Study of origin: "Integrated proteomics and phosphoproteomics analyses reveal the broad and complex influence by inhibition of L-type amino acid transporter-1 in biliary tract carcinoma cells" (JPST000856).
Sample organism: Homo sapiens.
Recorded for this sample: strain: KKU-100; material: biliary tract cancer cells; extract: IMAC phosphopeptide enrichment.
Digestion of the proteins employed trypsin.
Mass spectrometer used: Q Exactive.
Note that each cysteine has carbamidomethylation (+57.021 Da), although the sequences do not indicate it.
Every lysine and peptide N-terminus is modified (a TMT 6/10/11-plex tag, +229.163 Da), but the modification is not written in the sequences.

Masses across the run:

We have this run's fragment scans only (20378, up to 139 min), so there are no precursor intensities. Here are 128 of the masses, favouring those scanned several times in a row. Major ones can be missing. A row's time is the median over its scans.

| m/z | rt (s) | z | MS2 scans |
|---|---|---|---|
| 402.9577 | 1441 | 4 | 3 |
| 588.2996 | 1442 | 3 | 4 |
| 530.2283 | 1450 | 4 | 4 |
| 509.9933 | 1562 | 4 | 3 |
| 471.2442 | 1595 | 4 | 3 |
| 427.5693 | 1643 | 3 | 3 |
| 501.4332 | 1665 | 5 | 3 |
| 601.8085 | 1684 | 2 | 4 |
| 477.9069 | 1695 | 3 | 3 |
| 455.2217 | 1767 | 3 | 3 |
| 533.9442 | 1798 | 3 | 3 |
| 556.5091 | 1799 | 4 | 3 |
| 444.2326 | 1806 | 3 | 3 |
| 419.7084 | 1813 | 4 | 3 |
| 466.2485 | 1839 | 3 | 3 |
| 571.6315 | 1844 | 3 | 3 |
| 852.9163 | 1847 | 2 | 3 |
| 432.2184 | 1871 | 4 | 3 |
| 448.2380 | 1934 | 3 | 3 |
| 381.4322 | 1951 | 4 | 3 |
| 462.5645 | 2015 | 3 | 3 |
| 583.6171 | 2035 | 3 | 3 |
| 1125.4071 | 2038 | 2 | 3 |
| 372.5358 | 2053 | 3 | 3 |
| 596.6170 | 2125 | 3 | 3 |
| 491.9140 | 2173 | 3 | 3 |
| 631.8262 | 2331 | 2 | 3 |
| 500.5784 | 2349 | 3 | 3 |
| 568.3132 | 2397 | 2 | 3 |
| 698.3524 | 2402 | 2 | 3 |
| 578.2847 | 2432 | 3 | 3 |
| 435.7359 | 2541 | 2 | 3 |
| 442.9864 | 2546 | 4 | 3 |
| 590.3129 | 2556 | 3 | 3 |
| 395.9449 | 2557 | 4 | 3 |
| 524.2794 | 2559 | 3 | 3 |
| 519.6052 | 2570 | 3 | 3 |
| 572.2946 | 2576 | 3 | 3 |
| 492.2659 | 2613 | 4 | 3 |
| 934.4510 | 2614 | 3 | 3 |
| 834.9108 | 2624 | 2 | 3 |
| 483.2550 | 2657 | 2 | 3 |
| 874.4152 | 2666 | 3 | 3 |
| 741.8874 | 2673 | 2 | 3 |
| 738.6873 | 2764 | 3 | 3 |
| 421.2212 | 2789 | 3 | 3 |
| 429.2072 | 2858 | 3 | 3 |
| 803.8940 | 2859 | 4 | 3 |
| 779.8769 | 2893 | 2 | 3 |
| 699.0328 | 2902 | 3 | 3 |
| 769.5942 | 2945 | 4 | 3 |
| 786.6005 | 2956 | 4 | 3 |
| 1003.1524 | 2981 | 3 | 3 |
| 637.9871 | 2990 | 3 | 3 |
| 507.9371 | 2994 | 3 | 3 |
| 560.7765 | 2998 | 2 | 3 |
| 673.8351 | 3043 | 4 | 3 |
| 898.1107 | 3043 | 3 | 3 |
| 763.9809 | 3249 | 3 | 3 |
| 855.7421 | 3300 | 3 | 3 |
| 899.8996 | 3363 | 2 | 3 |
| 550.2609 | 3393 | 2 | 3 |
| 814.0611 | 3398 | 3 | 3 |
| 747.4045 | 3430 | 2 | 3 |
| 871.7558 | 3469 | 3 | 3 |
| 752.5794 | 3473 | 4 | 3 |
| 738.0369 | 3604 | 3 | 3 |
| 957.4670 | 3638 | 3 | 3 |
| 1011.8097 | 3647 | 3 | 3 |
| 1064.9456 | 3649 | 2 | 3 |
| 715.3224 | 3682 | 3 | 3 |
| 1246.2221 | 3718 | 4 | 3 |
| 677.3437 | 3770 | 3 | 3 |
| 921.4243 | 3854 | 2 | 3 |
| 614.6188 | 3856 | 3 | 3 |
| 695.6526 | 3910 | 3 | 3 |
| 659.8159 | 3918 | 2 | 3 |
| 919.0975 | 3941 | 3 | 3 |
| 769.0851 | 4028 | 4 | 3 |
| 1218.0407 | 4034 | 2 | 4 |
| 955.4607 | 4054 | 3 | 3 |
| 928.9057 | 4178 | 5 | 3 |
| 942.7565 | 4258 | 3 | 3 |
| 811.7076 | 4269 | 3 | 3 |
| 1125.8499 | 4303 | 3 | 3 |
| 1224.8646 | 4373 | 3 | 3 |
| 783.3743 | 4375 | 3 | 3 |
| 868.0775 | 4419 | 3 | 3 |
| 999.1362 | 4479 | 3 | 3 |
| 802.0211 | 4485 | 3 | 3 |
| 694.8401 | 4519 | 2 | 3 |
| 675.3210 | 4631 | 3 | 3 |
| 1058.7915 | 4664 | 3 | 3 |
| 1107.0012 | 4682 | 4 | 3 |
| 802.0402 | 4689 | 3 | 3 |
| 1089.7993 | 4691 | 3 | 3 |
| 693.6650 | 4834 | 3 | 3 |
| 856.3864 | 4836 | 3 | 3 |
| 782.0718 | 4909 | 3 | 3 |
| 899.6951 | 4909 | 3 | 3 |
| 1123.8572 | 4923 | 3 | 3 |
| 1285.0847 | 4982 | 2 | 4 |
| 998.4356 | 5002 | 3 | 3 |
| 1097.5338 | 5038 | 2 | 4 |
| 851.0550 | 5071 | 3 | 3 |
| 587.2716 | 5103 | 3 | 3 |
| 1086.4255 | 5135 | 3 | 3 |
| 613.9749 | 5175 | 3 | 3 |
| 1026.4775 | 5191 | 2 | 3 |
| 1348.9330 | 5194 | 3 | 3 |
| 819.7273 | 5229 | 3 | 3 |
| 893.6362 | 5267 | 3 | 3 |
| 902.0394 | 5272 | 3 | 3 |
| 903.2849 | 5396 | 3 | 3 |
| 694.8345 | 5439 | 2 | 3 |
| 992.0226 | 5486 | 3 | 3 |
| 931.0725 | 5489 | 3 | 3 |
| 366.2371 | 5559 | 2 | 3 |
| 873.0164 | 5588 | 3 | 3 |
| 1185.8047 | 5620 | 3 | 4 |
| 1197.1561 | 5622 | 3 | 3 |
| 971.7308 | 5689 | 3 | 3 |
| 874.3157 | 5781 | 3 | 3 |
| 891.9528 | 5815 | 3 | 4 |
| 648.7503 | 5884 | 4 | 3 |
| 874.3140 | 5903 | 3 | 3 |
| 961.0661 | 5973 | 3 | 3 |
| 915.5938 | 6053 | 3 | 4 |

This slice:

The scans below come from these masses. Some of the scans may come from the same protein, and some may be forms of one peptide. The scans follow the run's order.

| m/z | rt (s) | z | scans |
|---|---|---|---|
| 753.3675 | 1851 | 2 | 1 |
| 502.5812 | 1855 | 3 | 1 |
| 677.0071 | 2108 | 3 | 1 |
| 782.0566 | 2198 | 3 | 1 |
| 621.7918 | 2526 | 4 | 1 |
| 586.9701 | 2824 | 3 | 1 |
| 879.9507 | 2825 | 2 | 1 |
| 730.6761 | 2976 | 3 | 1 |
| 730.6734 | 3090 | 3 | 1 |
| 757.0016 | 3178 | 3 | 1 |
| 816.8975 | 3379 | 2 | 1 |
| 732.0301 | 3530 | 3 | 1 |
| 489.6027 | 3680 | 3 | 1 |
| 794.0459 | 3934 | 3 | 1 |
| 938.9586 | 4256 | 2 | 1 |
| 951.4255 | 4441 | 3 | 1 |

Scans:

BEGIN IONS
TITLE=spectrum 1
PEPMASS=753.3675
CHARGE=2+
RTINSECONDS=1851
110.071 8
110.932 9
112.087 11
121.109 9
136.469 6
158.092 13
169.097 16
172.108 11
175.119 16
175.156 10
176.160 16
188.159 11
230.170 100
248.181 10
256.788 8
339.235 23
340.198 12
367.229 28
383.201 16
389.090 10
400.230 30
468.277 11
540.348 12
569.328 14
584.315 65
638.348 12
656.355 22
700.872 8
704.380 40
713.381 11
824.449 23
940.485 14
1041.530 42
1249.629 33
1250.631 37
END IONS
Ranking:
1. HTTSVS[+79.9663]PSPAGR [confident]
Interpreted peaks: 110.071 Imm-H, 112.087 Imm-R-17, 158.092 y1-17, 169.097 internal-PA, 175.119 y1, 230.170 whole tag, 339.235 a1, 367.229 b1, 383.201 y4-17, 400.230 y4, 468.277 b2, 569.328 b3, 584.315 y6, 638.348 b4-18, 656.355 b4, 704.380 precursor-98^2, 824.449 b6-98, 940.485 y10-98, 1041.530 y11-98

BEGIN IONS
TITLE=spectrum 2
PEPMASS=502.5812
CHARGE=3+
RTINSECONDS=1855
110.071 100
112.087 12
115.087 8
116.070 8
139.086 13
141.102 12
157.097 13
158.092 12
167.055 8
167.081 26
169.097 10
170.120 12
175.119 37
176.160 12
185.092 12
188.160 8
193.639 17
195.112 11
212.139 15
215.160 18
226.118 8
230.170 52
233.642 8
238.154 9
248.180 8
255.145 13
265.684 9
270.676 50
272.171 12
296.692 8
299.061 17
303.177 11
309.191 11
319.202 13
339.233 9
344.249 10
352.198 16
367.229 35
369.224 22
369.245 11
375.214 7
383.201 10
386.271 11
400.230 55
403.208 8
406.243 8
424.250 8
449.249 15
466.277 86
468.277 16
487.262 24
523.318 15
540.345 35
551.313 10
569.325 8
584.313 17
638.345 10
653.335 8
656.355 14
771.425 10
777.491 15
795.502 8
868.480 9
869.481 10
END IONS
Same neutral mass as scan 1, in a different charge state and at about the same time. Recurring here: that scan's b1, b2, b3, b4, y1, y4 and y6.
Ranking:
1. HTTSVS[+79.9663]PSPAGR [confident]
Interpreted peaks: 110.071 Imm-H, 112.087 Imm-R-17, 158.092 y1-17, 175.119 y1, 226.118 internal-PAG, 230.170 whole tag, 303.177 y3, 339.233 a1, 367.229 b1, 383.201 y4-17, 400.230 y4, 468.277 b2, 487.262 y5, 551.313 b3-18, 569.325 b3, 584.313 y6, 638.345 b4-18, 653.335 y7-98, 656.355 b4

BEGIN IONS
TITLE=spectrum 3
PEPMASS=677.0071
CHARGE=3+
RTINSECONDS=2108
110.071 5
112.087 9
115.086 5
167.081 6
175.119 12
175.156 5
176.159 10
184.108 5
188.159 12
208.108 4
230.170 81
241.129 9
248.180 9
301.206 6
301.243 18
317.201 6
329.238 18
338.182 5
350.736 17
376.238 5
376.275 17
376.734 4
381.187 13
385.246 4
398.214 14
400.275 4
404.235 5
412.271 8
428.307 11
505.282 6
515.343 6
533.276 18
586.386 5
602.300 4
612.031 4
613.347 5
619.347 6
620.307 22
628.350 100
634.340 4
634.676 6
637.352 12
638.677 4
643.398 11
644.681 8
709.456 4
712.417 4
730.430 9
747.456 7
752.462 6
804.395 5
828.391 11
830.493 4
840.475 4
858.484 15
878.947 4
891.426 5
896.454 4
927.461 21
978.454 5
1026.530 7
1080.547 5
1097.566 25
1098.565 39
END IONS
Ranking:
1. SSESPSSSPSS[+79.9663]PARK [probable]
Interpreted peaks: 112.087 Imm-R-17, 230.170 whole tag, 317.201 b1, 350.736 y4^2, 376.238 a2, 376.275 y1, 385.246 y5-98^2, 404.235 b2, 505.282 a3, 533.276 b3, 586.386 y3-17, 602.300 b4-18, 620.307 b4, 804.395 b6, 891.426 b7, 978.454 b8

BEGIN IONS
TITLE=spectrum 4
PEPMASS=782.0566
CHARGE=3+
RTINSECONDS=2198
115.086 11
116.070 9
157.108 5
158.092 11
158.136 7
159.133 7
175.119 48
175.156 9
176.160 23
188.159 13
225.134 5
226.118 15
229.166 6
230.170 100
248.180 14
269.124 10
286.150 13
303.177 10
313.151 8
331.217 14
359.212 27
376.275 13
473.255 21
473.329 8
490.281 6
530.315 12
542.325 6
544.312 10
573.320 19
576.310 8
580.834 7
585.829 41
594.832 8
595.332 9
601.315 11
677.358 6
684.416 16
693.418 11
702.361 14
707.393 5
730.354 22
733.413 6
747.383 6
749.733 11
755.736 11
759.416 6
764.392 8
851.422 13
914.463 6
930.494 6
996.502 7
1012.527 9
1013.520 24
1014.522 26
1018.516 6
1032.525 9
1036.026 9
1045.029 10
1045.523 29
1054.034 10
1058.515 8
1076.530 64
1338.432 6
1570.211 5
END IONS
Ranking:
1. ENQEKT[+79.9663]PQSSTSSVQR [confident]
Interpreted peaks: 157.108 y1-18, 158.092 y1-17, 175.119 y1, 230.170 whole tag, 286.150 y2-17, 303.177 y2, 313.151 internal-PQS, 331.217 a1, 359.212 b1, 473.255 b2, 544.312 b5^2, 573.320 a3, 576.310 y5, 585.829 b6-98^2, 601.315 b3, 677.358 y6, 702.361 a4, 730.354 b4, 764.392 y7, 851.422 y8, 1058.515 y10-18, 1076.530 y10

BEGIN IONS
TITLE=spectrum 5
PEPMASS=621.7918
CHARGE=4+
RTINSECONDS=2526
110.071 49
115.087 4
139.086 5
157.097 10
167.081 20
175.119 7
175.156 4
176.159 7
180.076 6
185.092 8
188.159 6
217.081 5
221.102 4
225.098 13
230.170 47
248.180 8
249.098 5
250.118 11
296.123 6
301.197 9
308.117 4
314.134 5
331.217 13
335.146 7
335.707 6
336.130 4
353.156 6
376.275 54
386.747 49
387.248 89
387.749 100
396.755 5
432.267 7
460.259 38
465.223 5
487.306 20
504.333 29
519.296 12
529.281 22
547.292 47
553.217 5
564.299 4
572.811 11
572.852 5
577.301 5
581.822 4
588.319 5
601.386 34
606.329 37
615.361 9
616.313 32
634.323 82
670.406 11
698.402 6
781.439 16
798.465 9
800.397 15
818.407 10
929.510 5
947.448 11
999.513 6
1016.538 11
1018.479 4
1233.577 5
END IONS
Ranking:
1. TESSPSEASQHSMQS[+79.9663]PQK [confident]
Interpreted peaks: 110.071 Imm-H, 157.097 internal-SP-28, 167.081 internal-SP-18, 185.092 internal-SP, 217.081 internal-ES, 225.098 internal-HS, 230.170 whole tag, 296.123 internal-PSE-18, 301.197 y3^2, 314.134 internal-PSE, 331.217 b1, 335.146 internal-SQH-18, 335.707 y4-98^2, 353.156 internal-SQH, 376.275 y1, 432.267 a2, 460.259 b2, 487.306 y2-17, 504.333 y2, 519.296 a3, 529.281 b3-18, 547.292 b3, 577.301 y8-98^2, 601.386 y3, 606.329 a4, 616.313 b4-18, 634.323 b4, 670.406 y4-98, 798.465 y5-98, 800.397 b6-18, 818.407 b6, 929.510 y6-98, 947.448 b7, 1016.538 y7-98, 1018.479 b8, 1233.577 b10

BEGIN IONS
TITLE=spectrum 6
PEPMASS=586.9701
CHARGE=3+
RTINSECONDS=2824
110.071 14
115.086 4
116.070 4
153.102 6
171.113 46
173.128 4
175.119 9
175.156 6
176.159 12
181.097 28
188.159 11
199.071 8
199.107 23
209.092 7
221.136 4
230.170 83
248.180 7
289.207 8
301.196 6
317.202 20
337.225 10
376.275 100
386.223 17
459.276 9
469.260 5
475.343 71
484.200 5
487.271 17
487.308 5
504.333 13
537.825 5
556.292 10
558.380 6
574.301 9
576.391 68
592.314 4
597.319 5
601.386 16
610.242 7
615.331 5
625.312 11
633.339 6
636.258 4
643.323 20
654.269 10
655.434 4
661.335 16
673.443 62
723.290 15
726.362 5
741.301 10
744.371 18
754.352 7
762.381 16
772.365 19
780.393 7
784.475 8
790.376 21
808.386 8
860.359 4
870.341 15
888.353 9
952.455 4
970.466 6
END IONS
Ranking:
1. SS[+79.9663]TSSEPTPTVK [probable]
Interpreted peaks: 171.113 internal-PT-28, 181.097 internal-PT-18, 199.107 internal-PT, 230.170 whole tag, 289.207 a1, 317.202 b1, 337.225 y4^2, 376.275 y1, 386.223 b2-98, 475.343 y2, 484.200 b2, 487.271 b3-98, 558.380 y3-18, 574.301 b4-98, 576.391 y3, 654.269 b4-18, 655.434 y4-18, 661.335 b5-98, 673.443 y4, 741.301 b5-18, 790.376 b6-98, 860.359 a6, 870.341 b6-18, 888.353 b6

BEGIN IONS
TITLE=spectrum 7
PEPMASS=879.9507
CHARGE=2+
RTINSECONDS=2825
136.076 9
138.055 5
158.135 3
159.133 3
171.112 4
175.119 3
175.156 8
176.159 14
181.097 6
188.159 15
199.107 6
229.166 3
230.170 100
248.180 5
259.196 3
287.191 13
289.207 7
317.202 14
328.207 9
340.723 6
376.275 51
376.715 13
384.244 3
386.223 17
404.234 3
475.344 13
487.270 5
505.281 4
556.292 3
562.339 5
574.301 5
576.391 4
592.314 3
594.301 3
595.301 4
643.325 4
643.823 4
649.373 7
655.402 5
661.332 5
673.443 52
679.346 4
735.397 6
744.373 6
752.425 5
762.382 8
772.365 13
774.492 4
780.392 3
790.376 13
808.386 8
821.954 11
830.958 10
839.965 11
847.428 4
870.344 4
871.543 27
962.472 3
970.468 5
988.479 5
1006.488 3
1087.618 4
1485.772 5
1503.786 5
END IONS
The same neutral mass as scan 6, at another charge and at about the same time. A modification may sit on another residue here, which would move the fragments between the two sites. Shared peaks include scan 6's b1, y1, y2, y3 and y4.
Ranking:
1. SSTS[+79.9663]SEPTPTVK [likely]
2. SSTSS[+79.9663]EPTPTVK [unlikely]
Interpreted peaks (top candidate): 230.170 whole tag, 289.207 a1, 317.202 b1, 376.275 y1, 386.223 b2-18, 404.234 b2, 475.344 y2, 487.270 b3-18, 505.281 b3, 574.301 b4-98, 576.391 y3, 661.332 b5-98, 673.443 y4, 774.492 y5, 790.376 b6-98, 830.958 precursor-98^2, 870.344 b6-18, 871.543 y6, 988.479 b8-98, 1087.618 y8

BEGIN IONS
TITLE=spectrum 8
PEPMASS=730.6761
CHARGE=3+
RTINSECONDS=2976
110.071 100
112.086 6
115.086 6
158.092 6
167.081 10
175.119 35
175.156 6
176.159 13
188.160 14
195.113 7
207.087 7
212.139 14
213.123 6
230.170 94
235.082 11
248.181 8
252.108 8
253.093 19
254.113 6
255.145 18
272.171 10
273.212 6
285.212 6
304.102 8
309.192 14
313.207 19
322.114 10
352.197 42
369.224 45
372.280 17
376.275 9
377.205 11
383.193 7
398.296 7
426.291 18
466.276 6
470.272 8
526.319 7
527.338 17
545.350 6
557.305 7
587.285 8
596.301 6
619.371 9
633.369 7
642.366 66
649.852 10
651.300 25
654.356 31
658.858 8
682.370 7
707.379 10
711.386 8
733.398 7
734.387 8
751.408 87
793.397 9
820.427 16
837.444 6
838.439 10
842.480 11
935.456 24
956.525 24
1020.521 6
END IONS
Ranking:
1. M[+15.9949]ITNSLNHDS[+79.9663]PPSTPPR picked at isotope +1 [probable]
Interpreted peaks: 110.071 Imm-H, 112.086 Imm-R-17, 158.092 y1-17, 175.119 y1, 195.113 internal-PP, 230.170 whole tag, 252.108 internal-NH, 253.093 internal-HD, 255.145 y2-17, 272.171 y2, 352.197 y3-17, 369.224 y3, 377.205 b1, 383.193 internal-PPST, 426.291 b2-64, 470.272 y4, 527.338 b3-64, 557.305 y5, 654.356 y6, 733.398 y7-18, 734.387 y7-17, 751.408 y7, 820.427 y8-98, 935.456 y9-98

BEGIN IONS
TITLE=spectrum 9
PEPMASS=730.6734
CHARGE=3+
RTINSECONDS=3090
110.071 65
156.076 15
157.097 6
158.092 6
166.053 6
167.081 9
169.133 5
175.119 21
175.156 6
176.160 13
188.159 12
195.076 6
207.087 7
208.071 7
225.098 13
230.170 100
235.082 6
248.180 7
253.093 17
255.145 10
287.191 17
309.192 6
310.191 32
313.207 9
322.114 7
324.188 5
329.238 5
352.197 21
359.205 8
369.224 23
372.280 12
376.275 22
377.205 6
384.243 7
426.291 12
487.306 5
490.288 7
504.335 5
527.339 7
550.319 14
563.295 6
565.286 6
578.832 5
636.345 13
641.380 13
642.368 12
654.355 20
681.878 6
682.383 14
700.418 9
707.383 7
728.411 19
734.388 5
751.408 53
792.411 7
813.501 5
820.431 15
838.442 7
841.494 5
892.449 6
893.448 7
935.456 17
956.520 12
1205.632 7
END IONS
Ranking:
1. M[+15.9949]ITNSLNHDS[+79.9663]PPSTPPR picked at isotope +1 [probable]
Interpreted peaks: 110.071 Imm-H, 158.092 y1-17, 175.119 y1, 230.170 whole tag, 255.145 y2-17, 352.197 y3-17, 369.224 y3, 377.205 b1, 426.291 b2-64, 490.288 b2, 527.339 b3-64, 636.345 y6-18, 641.380 b4-64, 654.355 y6, 728.411 b5-64, 734.388 y7-17, 751.408 y7, 792.411 b5, 820.431 y8-98, 841.494 b6-64, 935.456 y9-98

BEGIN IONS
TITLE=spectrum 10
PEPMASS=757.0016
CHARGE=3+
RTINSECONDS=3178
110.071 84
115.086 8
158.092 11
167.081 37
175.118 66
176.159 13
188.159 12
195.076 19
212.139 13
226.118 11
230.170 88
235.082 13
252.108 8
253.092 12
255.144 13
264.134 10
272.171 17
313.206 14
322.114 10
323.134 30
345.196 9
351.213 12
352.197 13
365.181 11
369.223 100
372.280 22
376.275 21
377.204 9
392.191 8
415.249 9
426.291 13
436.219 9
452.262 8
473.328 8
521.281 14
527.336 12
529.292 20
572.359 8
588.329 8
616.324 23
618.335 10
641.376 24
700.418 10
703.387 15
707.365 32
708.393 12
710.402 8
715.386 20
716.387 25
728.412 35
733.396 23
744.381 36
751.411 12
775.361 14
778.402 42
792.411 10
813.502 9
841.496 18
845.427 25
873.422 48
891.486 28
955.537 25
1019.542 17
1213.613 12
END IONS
Ranking:
1. M[+15.9949]ITNSLNHDS[+79.9663]PPST[+79.9663]PPR [probable]
2. M[+15.9949]ITNSLNHDS[+79.9663]PPS[+79.9663]TPPR [unlikely]
Interpreted peaks (top candidate): 110.071 Imm-H, 158.092 y1-17, 175.118 y1, 230.170 whole tag, 255.144 y2-17, 272.171 y2, 351.213 y3-18, 352.197 y3-17, 369.223 y3, 377.204 b1, 426.291 b2-64, 452.262 y4-98, 527.336 b3-64, 641.376 b4-64, 728.412 b5-64, 733.396 y7-98, 792.411 b5, 841.496 b6-64, 955.537 b7-64, 1019.542 b7

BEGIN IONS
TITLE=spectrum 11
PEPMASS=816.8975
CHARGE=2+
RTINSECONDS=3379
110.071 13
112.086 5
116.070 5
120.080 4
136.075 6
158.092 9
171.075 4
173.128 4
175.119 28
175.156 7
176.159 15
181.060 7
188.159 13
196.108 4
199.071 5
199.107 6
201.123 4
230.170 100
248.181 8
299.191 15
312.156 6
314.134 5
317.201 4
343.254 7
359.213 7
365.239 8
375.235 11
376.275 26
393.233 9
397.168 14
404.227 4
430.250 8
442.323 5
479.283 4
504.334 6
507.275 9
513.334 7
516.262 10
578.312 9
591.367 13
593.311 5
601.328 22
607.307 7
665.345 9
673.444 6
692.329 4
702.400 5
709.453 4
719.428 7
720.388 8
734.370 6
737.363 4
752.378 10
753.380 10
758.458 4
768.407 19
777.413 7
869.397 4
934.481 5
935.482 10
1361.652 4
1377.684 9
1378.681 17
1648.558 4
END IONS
Ranking:
1. YNASSVT[+79.9663]PESLR [probable]
Interpreted peaks: 112.086 Imm-R-17, 136.075 Imm-Y, 158.092 y1-17, 175.119 y1, 230.170 whole tag, 314.134 internal-PES, 365.239 a1, 375.235 y3, 393.233 b1, 479.283 a2, 507.275 b2, 578.312 b3, 601.328 y5, 665.345 b4, 734.370 b5-18, 752.378 b5, 934.481 b7-98

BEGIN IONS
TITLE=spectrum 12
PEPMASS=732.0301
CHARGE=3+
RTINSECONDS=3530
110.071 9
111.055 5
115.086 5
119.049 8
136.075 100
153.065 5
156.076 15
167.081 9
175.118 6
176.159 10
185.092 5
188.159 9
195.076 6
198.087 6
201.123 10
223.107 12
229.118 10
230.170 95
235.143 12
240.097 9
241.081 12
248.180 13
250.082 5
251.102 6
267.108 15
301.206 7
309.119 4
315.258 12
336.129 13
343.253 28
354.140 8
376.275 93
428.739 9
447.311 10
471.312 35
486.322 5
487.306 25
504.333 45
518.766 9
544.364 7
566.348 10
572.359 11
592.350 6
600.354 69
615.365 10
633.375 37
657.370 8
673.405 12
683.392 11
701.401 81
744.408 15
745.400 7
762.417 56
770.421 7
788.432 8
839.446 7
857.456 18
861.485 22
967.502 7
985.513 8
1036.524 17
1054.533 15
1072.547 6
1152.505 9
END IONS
Ranking:
1. LQETSS[+79.9663]QSYVEEQK [likely]
2. LQETSSQS[+79.9663]YVEEQK [unlikely]
Interpreted peaks (top candidate): 136.075 Imm-Y, 201.123 internal-VE-28, 223.107 internal-SY-28, 229.118 internal-VE, 230.170 whole tag, 251.102 internal-SY, 315.258 a1, 343.253 b1, 376.275 y1, 471.312 b2, 486.322 y2-18, 487.306 y2-17, 504.333 y2, 572.359 a3, 600.354 b3, 615.365 y3-18, 633.375 y3, 673.405 a4, 683.392 b4-18, 701.401 b4, 744.408 y4-18, 762.417 y4, 770.421 b5-18, 788.432 b5, 857.456 b6-98, 861.485 y5, 985.513 b7-98, 1072.547 b8-98, 1152.505 b8-18

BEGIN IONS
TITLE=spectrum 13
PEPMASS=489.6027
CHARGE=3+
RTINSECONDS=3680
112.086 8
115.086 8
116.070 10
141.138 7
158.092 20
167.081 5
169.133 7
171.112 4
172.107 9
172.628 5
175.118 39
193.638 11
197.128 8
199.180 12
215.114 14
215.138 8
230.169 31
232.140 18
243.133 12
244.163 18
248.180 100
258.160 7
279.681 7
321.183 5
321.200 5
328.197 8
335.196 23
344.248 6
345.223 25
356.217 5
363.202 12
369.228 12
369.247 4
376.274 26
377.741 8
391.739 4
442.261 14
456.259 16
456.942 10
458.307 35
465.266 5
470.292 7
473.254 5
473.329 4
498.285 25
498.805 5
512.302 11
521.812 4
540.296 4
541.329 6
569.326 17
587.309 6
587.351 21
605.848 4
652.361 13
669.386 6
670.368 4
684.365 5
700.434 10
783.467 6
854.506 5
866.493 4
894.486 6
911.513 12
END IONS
Ranking:
1. REAT[+79.9663]LELLGR [confident]
Interpreted peaks: 112.086 Imm-R-17, 158.092 y1-17, 171.112 internal-LG, 175.118 y1, 193.638 b1^2, 215.114 y2-17, 215.138 internal-LE-28, 230.169 whole tag, 232.140 y2, 243.133 internal-LE, 258.160 b2^2, 328.197 y3-17, 335.196 b4-98^2, 345.223 y3, 356.217 internal-LEL, 391.739 b5-98^2, 456.259 b6-98^2, 456.942 precursor-98^3, 458.307 y4, 498.285 b2-17, 569.326 b3-17, 587.351 y5, 669.386 b4-98, 700.434 y6, 783.467 y7-98, 854.506 y8-98, 911.513 b6-98

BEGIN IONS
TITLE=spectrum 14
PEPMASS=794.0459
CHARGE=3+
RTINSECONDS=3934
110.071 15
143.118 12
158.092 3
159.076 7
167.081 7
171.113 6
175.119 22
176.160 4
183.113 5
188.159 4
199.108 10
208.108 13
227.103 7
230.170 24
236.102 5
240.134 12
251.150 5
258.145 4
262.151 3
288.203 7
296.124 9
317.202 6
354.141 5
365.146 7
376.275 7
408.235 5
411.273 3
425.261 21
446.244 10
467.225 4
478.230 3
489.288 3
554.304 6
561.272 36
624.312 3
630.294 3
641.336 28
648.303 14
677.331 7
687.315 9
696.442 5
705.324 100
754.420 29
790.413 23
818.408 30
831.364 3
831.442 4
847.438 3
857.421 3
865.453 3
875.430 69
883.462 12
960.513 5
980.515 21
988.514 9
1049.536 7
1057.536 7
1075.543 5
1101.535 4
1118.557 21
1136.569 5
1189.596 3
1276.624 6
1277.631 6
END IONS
Ranking:
1. SEDSGIGLSASS[+79.9663]PELSEHLR [probable]
2. SEDSGIGLSAS[+79.9663]SPELSEHLR [unlikely]
Interpreted peaks (top candidate): 110.071 Imm-H, 143.118 internal-GI-28, 158.092 y1-17, 159.076 internal-SA, 171.113 internal-GI, 175.119 y1, 199.108 internal-PE-28, 227.103 internal-PE, 230.170 whole tag, 240.134 internal-SGI-18, 251.150 internal-HL, 258.145 internal-SGI, 288.203 y2, 317.202 b1, 354.141 internal-SEH, 408.235 y3-17, 425.261 y3, 446.244 b2, 467.225 internal-LSEH, 554.304 y4, 561.272 b3, 624.312 y5-17, 630.294 b4-18, 641.336 y5, 648.303 b4, 677.331 a5, 687.315 b5-18, 705.324 b5, 754.420 y6, 790.413 a6, 818.408 b6, 847.438 a7, 857.421 b7-18, 865.453 y7-18, 875.430 b7, 883.462 y7, 960.513 a8, 980.515 y8, 988.514 b8, 1049.536 y9-98, 1057.536 b9-18, 1075.543 b9, 1136.569 y10-98

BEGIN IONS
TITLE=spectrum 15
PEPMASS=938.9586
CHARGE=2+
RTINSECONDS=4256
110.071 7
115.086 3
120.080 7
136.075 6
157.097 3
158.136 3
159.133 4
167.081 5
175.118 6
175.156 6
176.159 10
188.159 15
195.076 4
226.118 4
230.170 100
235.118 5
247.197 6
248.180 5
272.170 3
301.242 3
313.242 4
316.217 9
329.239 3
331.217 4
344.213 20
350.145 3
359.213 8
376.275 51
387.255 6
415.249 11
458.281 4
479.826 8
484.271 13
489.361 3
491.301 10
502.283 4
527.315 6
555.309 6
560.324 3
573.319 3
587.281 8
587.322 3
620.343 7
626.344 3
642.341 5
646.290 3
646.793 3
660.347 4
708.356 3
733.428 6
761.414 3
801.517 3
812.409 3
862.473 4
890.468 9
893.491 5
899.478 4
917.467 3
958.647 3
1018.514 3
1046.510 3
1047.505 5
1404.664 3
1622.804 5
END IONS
Ranking:
1. NASAS[+79.9663]FQELEDK [probable]
Interpreted peaks: 120.080 Imm-F, 230.170 whole tag, 316.217 a1, 344.213 b1, 376.275 y1, 387.255 a2, 415.249 b2, 484.271 b3-18, 491.301 y2, 502.283 b3, 555.309 b4-18, 573.319 b4, 620.343 y3, 642.341 b5-98, 733.428 y4, 862.473 y5, 917.467 b7-98, 1046.510 b8-98

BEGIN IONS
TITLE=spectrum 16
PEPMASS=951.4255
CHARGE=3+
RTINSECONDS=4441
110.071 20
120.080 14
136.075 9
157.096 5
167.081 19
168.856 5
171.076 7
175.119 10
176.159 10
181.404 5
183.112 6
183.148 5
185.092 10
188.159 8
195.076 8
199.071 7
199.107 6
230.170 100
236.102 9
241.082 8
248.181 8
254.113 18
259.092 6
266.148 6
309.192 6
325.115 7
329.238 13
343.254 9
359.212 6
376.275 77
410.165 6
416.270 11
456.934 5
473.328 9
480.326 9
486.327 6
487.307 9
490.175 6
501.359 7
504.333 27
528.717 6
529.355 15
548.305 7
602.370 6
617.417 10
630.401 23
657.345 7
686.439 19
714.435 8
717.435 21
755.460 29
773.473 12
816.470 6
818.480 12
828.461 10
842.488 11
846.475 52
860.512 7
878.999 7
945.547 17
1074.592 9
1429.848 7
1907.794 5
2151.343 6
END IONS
Ranking:
1. VSITSEVES[+79.9663]TS[+79.9663]NSPSSSS[+79.9663]LQK [possible]
2. VSITSEVES[+79.9663]T[+79.9663]SNSPSSSS[+79.9663]LQK [unlikely]
3. VSITSEVEST[+79.9663]S[+79.9663]NSPSSSS[+79.9663]LQK [unlikely]
Interpreted peaks (top candidate): 157.096 internal-SP-28, 167.081 internal-SP-18, 185.092 internal-SP, 230.170 whole tag, 329.238 b1, 376.275 y1, 416.270 b2, 487.307 y2-17, 501.359 a3, 504.333 y2, 529.355 b3, 617.417 y3, 630.401 b4, 686.439 y4-98, 717.435 b5, 773.473 y5-98, 818.480 a6, 828.461 b6-18, 846.475 b6, 945.547 b7, 1074.592 b8

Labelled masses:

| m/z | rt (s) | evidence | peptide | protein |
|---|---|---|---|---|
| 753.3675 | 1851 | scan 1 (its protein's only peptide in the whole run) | HTTSVS[+79.9663]PSPAGR | DOCK4 (rests on one peptide) |
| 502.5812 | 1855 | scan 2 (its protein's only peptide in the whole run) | HTTSVS[+79.9663]PSPAGR | DOCK4 (rests on one peptide) |
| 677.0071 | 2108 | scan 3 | SSESPSSSPSS[+79.9663]PARK | DOP1B |
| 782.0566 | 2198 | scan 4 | ENQEKT[+79.9663]PQSSTSSVQR | SCML2 |
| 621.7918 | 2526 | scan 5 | TESSPSEASQHSMQS[+79.9663]PQK | SCML2 |
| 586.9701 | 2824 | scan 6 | SS[+79.9663]TSSEPTPTVK | SPECC1L |
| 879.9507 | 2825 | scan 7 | SSTS[+79.9663]SEPTPTVK (site uncertain) | SPECC1L |
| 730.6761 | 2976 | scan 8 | M[+15.9949]ITNSLNHDS[+79.9663]PPSTPPR picked at isotope +1 | C19orf47 |
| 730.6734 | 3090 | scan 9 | M[+15.9949]ITNSLNHDS[+79.9663]PPSTPPR picked at isotope +1 | C19orf47 |
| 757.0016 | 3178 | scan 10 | M[+15.9949]ITNSLNHDS[+79.9663]PPST[+79.9663]PPR (site uncertain) | C19orf47 |
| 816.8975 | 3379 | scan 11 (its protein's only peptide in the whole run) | YNASSVT[+79.9663]PESLR | ATP7A (rests on one peptide) |
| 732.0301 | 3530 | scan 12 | LQETSS[+79.9663]QSYVEEQK (site uncertain) | KRI1 |
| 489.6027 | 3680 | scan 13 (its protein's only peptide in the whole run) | REAT[+79.9663]LELLGR | TNFRSF1A (rests on one peptide) |
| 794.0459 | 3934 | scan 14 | SEDSGIGLSASS[+79.9663]PELSEHLR (site uncertain) | DOP1B |
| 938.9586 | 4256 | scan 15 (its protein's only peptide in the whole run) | NASAS[+79.9663]FQELEDK | DNAJC2 (rests on one peptide) |
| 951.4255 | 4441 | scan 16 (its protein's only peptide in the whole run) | VSITSEVES[+79.9663]TS[+79.9663]NSPSSSS[+79.9663]LQK (site uncertain) | ATP7A (rests on one peptide) |

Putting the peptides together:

- Scans 3 and 14: 2 peptides of Protein DOP1B (DOP1B, Q9Y3R5). These scans cover residues 586-605 and 711-725 of its 2298 residues.
- Scans 4 and 5: 2 peptides of Sex comb on midleg-like protein 2 (SCML2, Q9UQR0). These scans cover residues 15-30 and 253-270 of its 700 residues.
- Scans 11 and 16: 2 peptides of Copper-transporting ATPase 1 (ATP7A, Q04656). These scans cover residues 321-332 and 345-365 of its 1500 residues.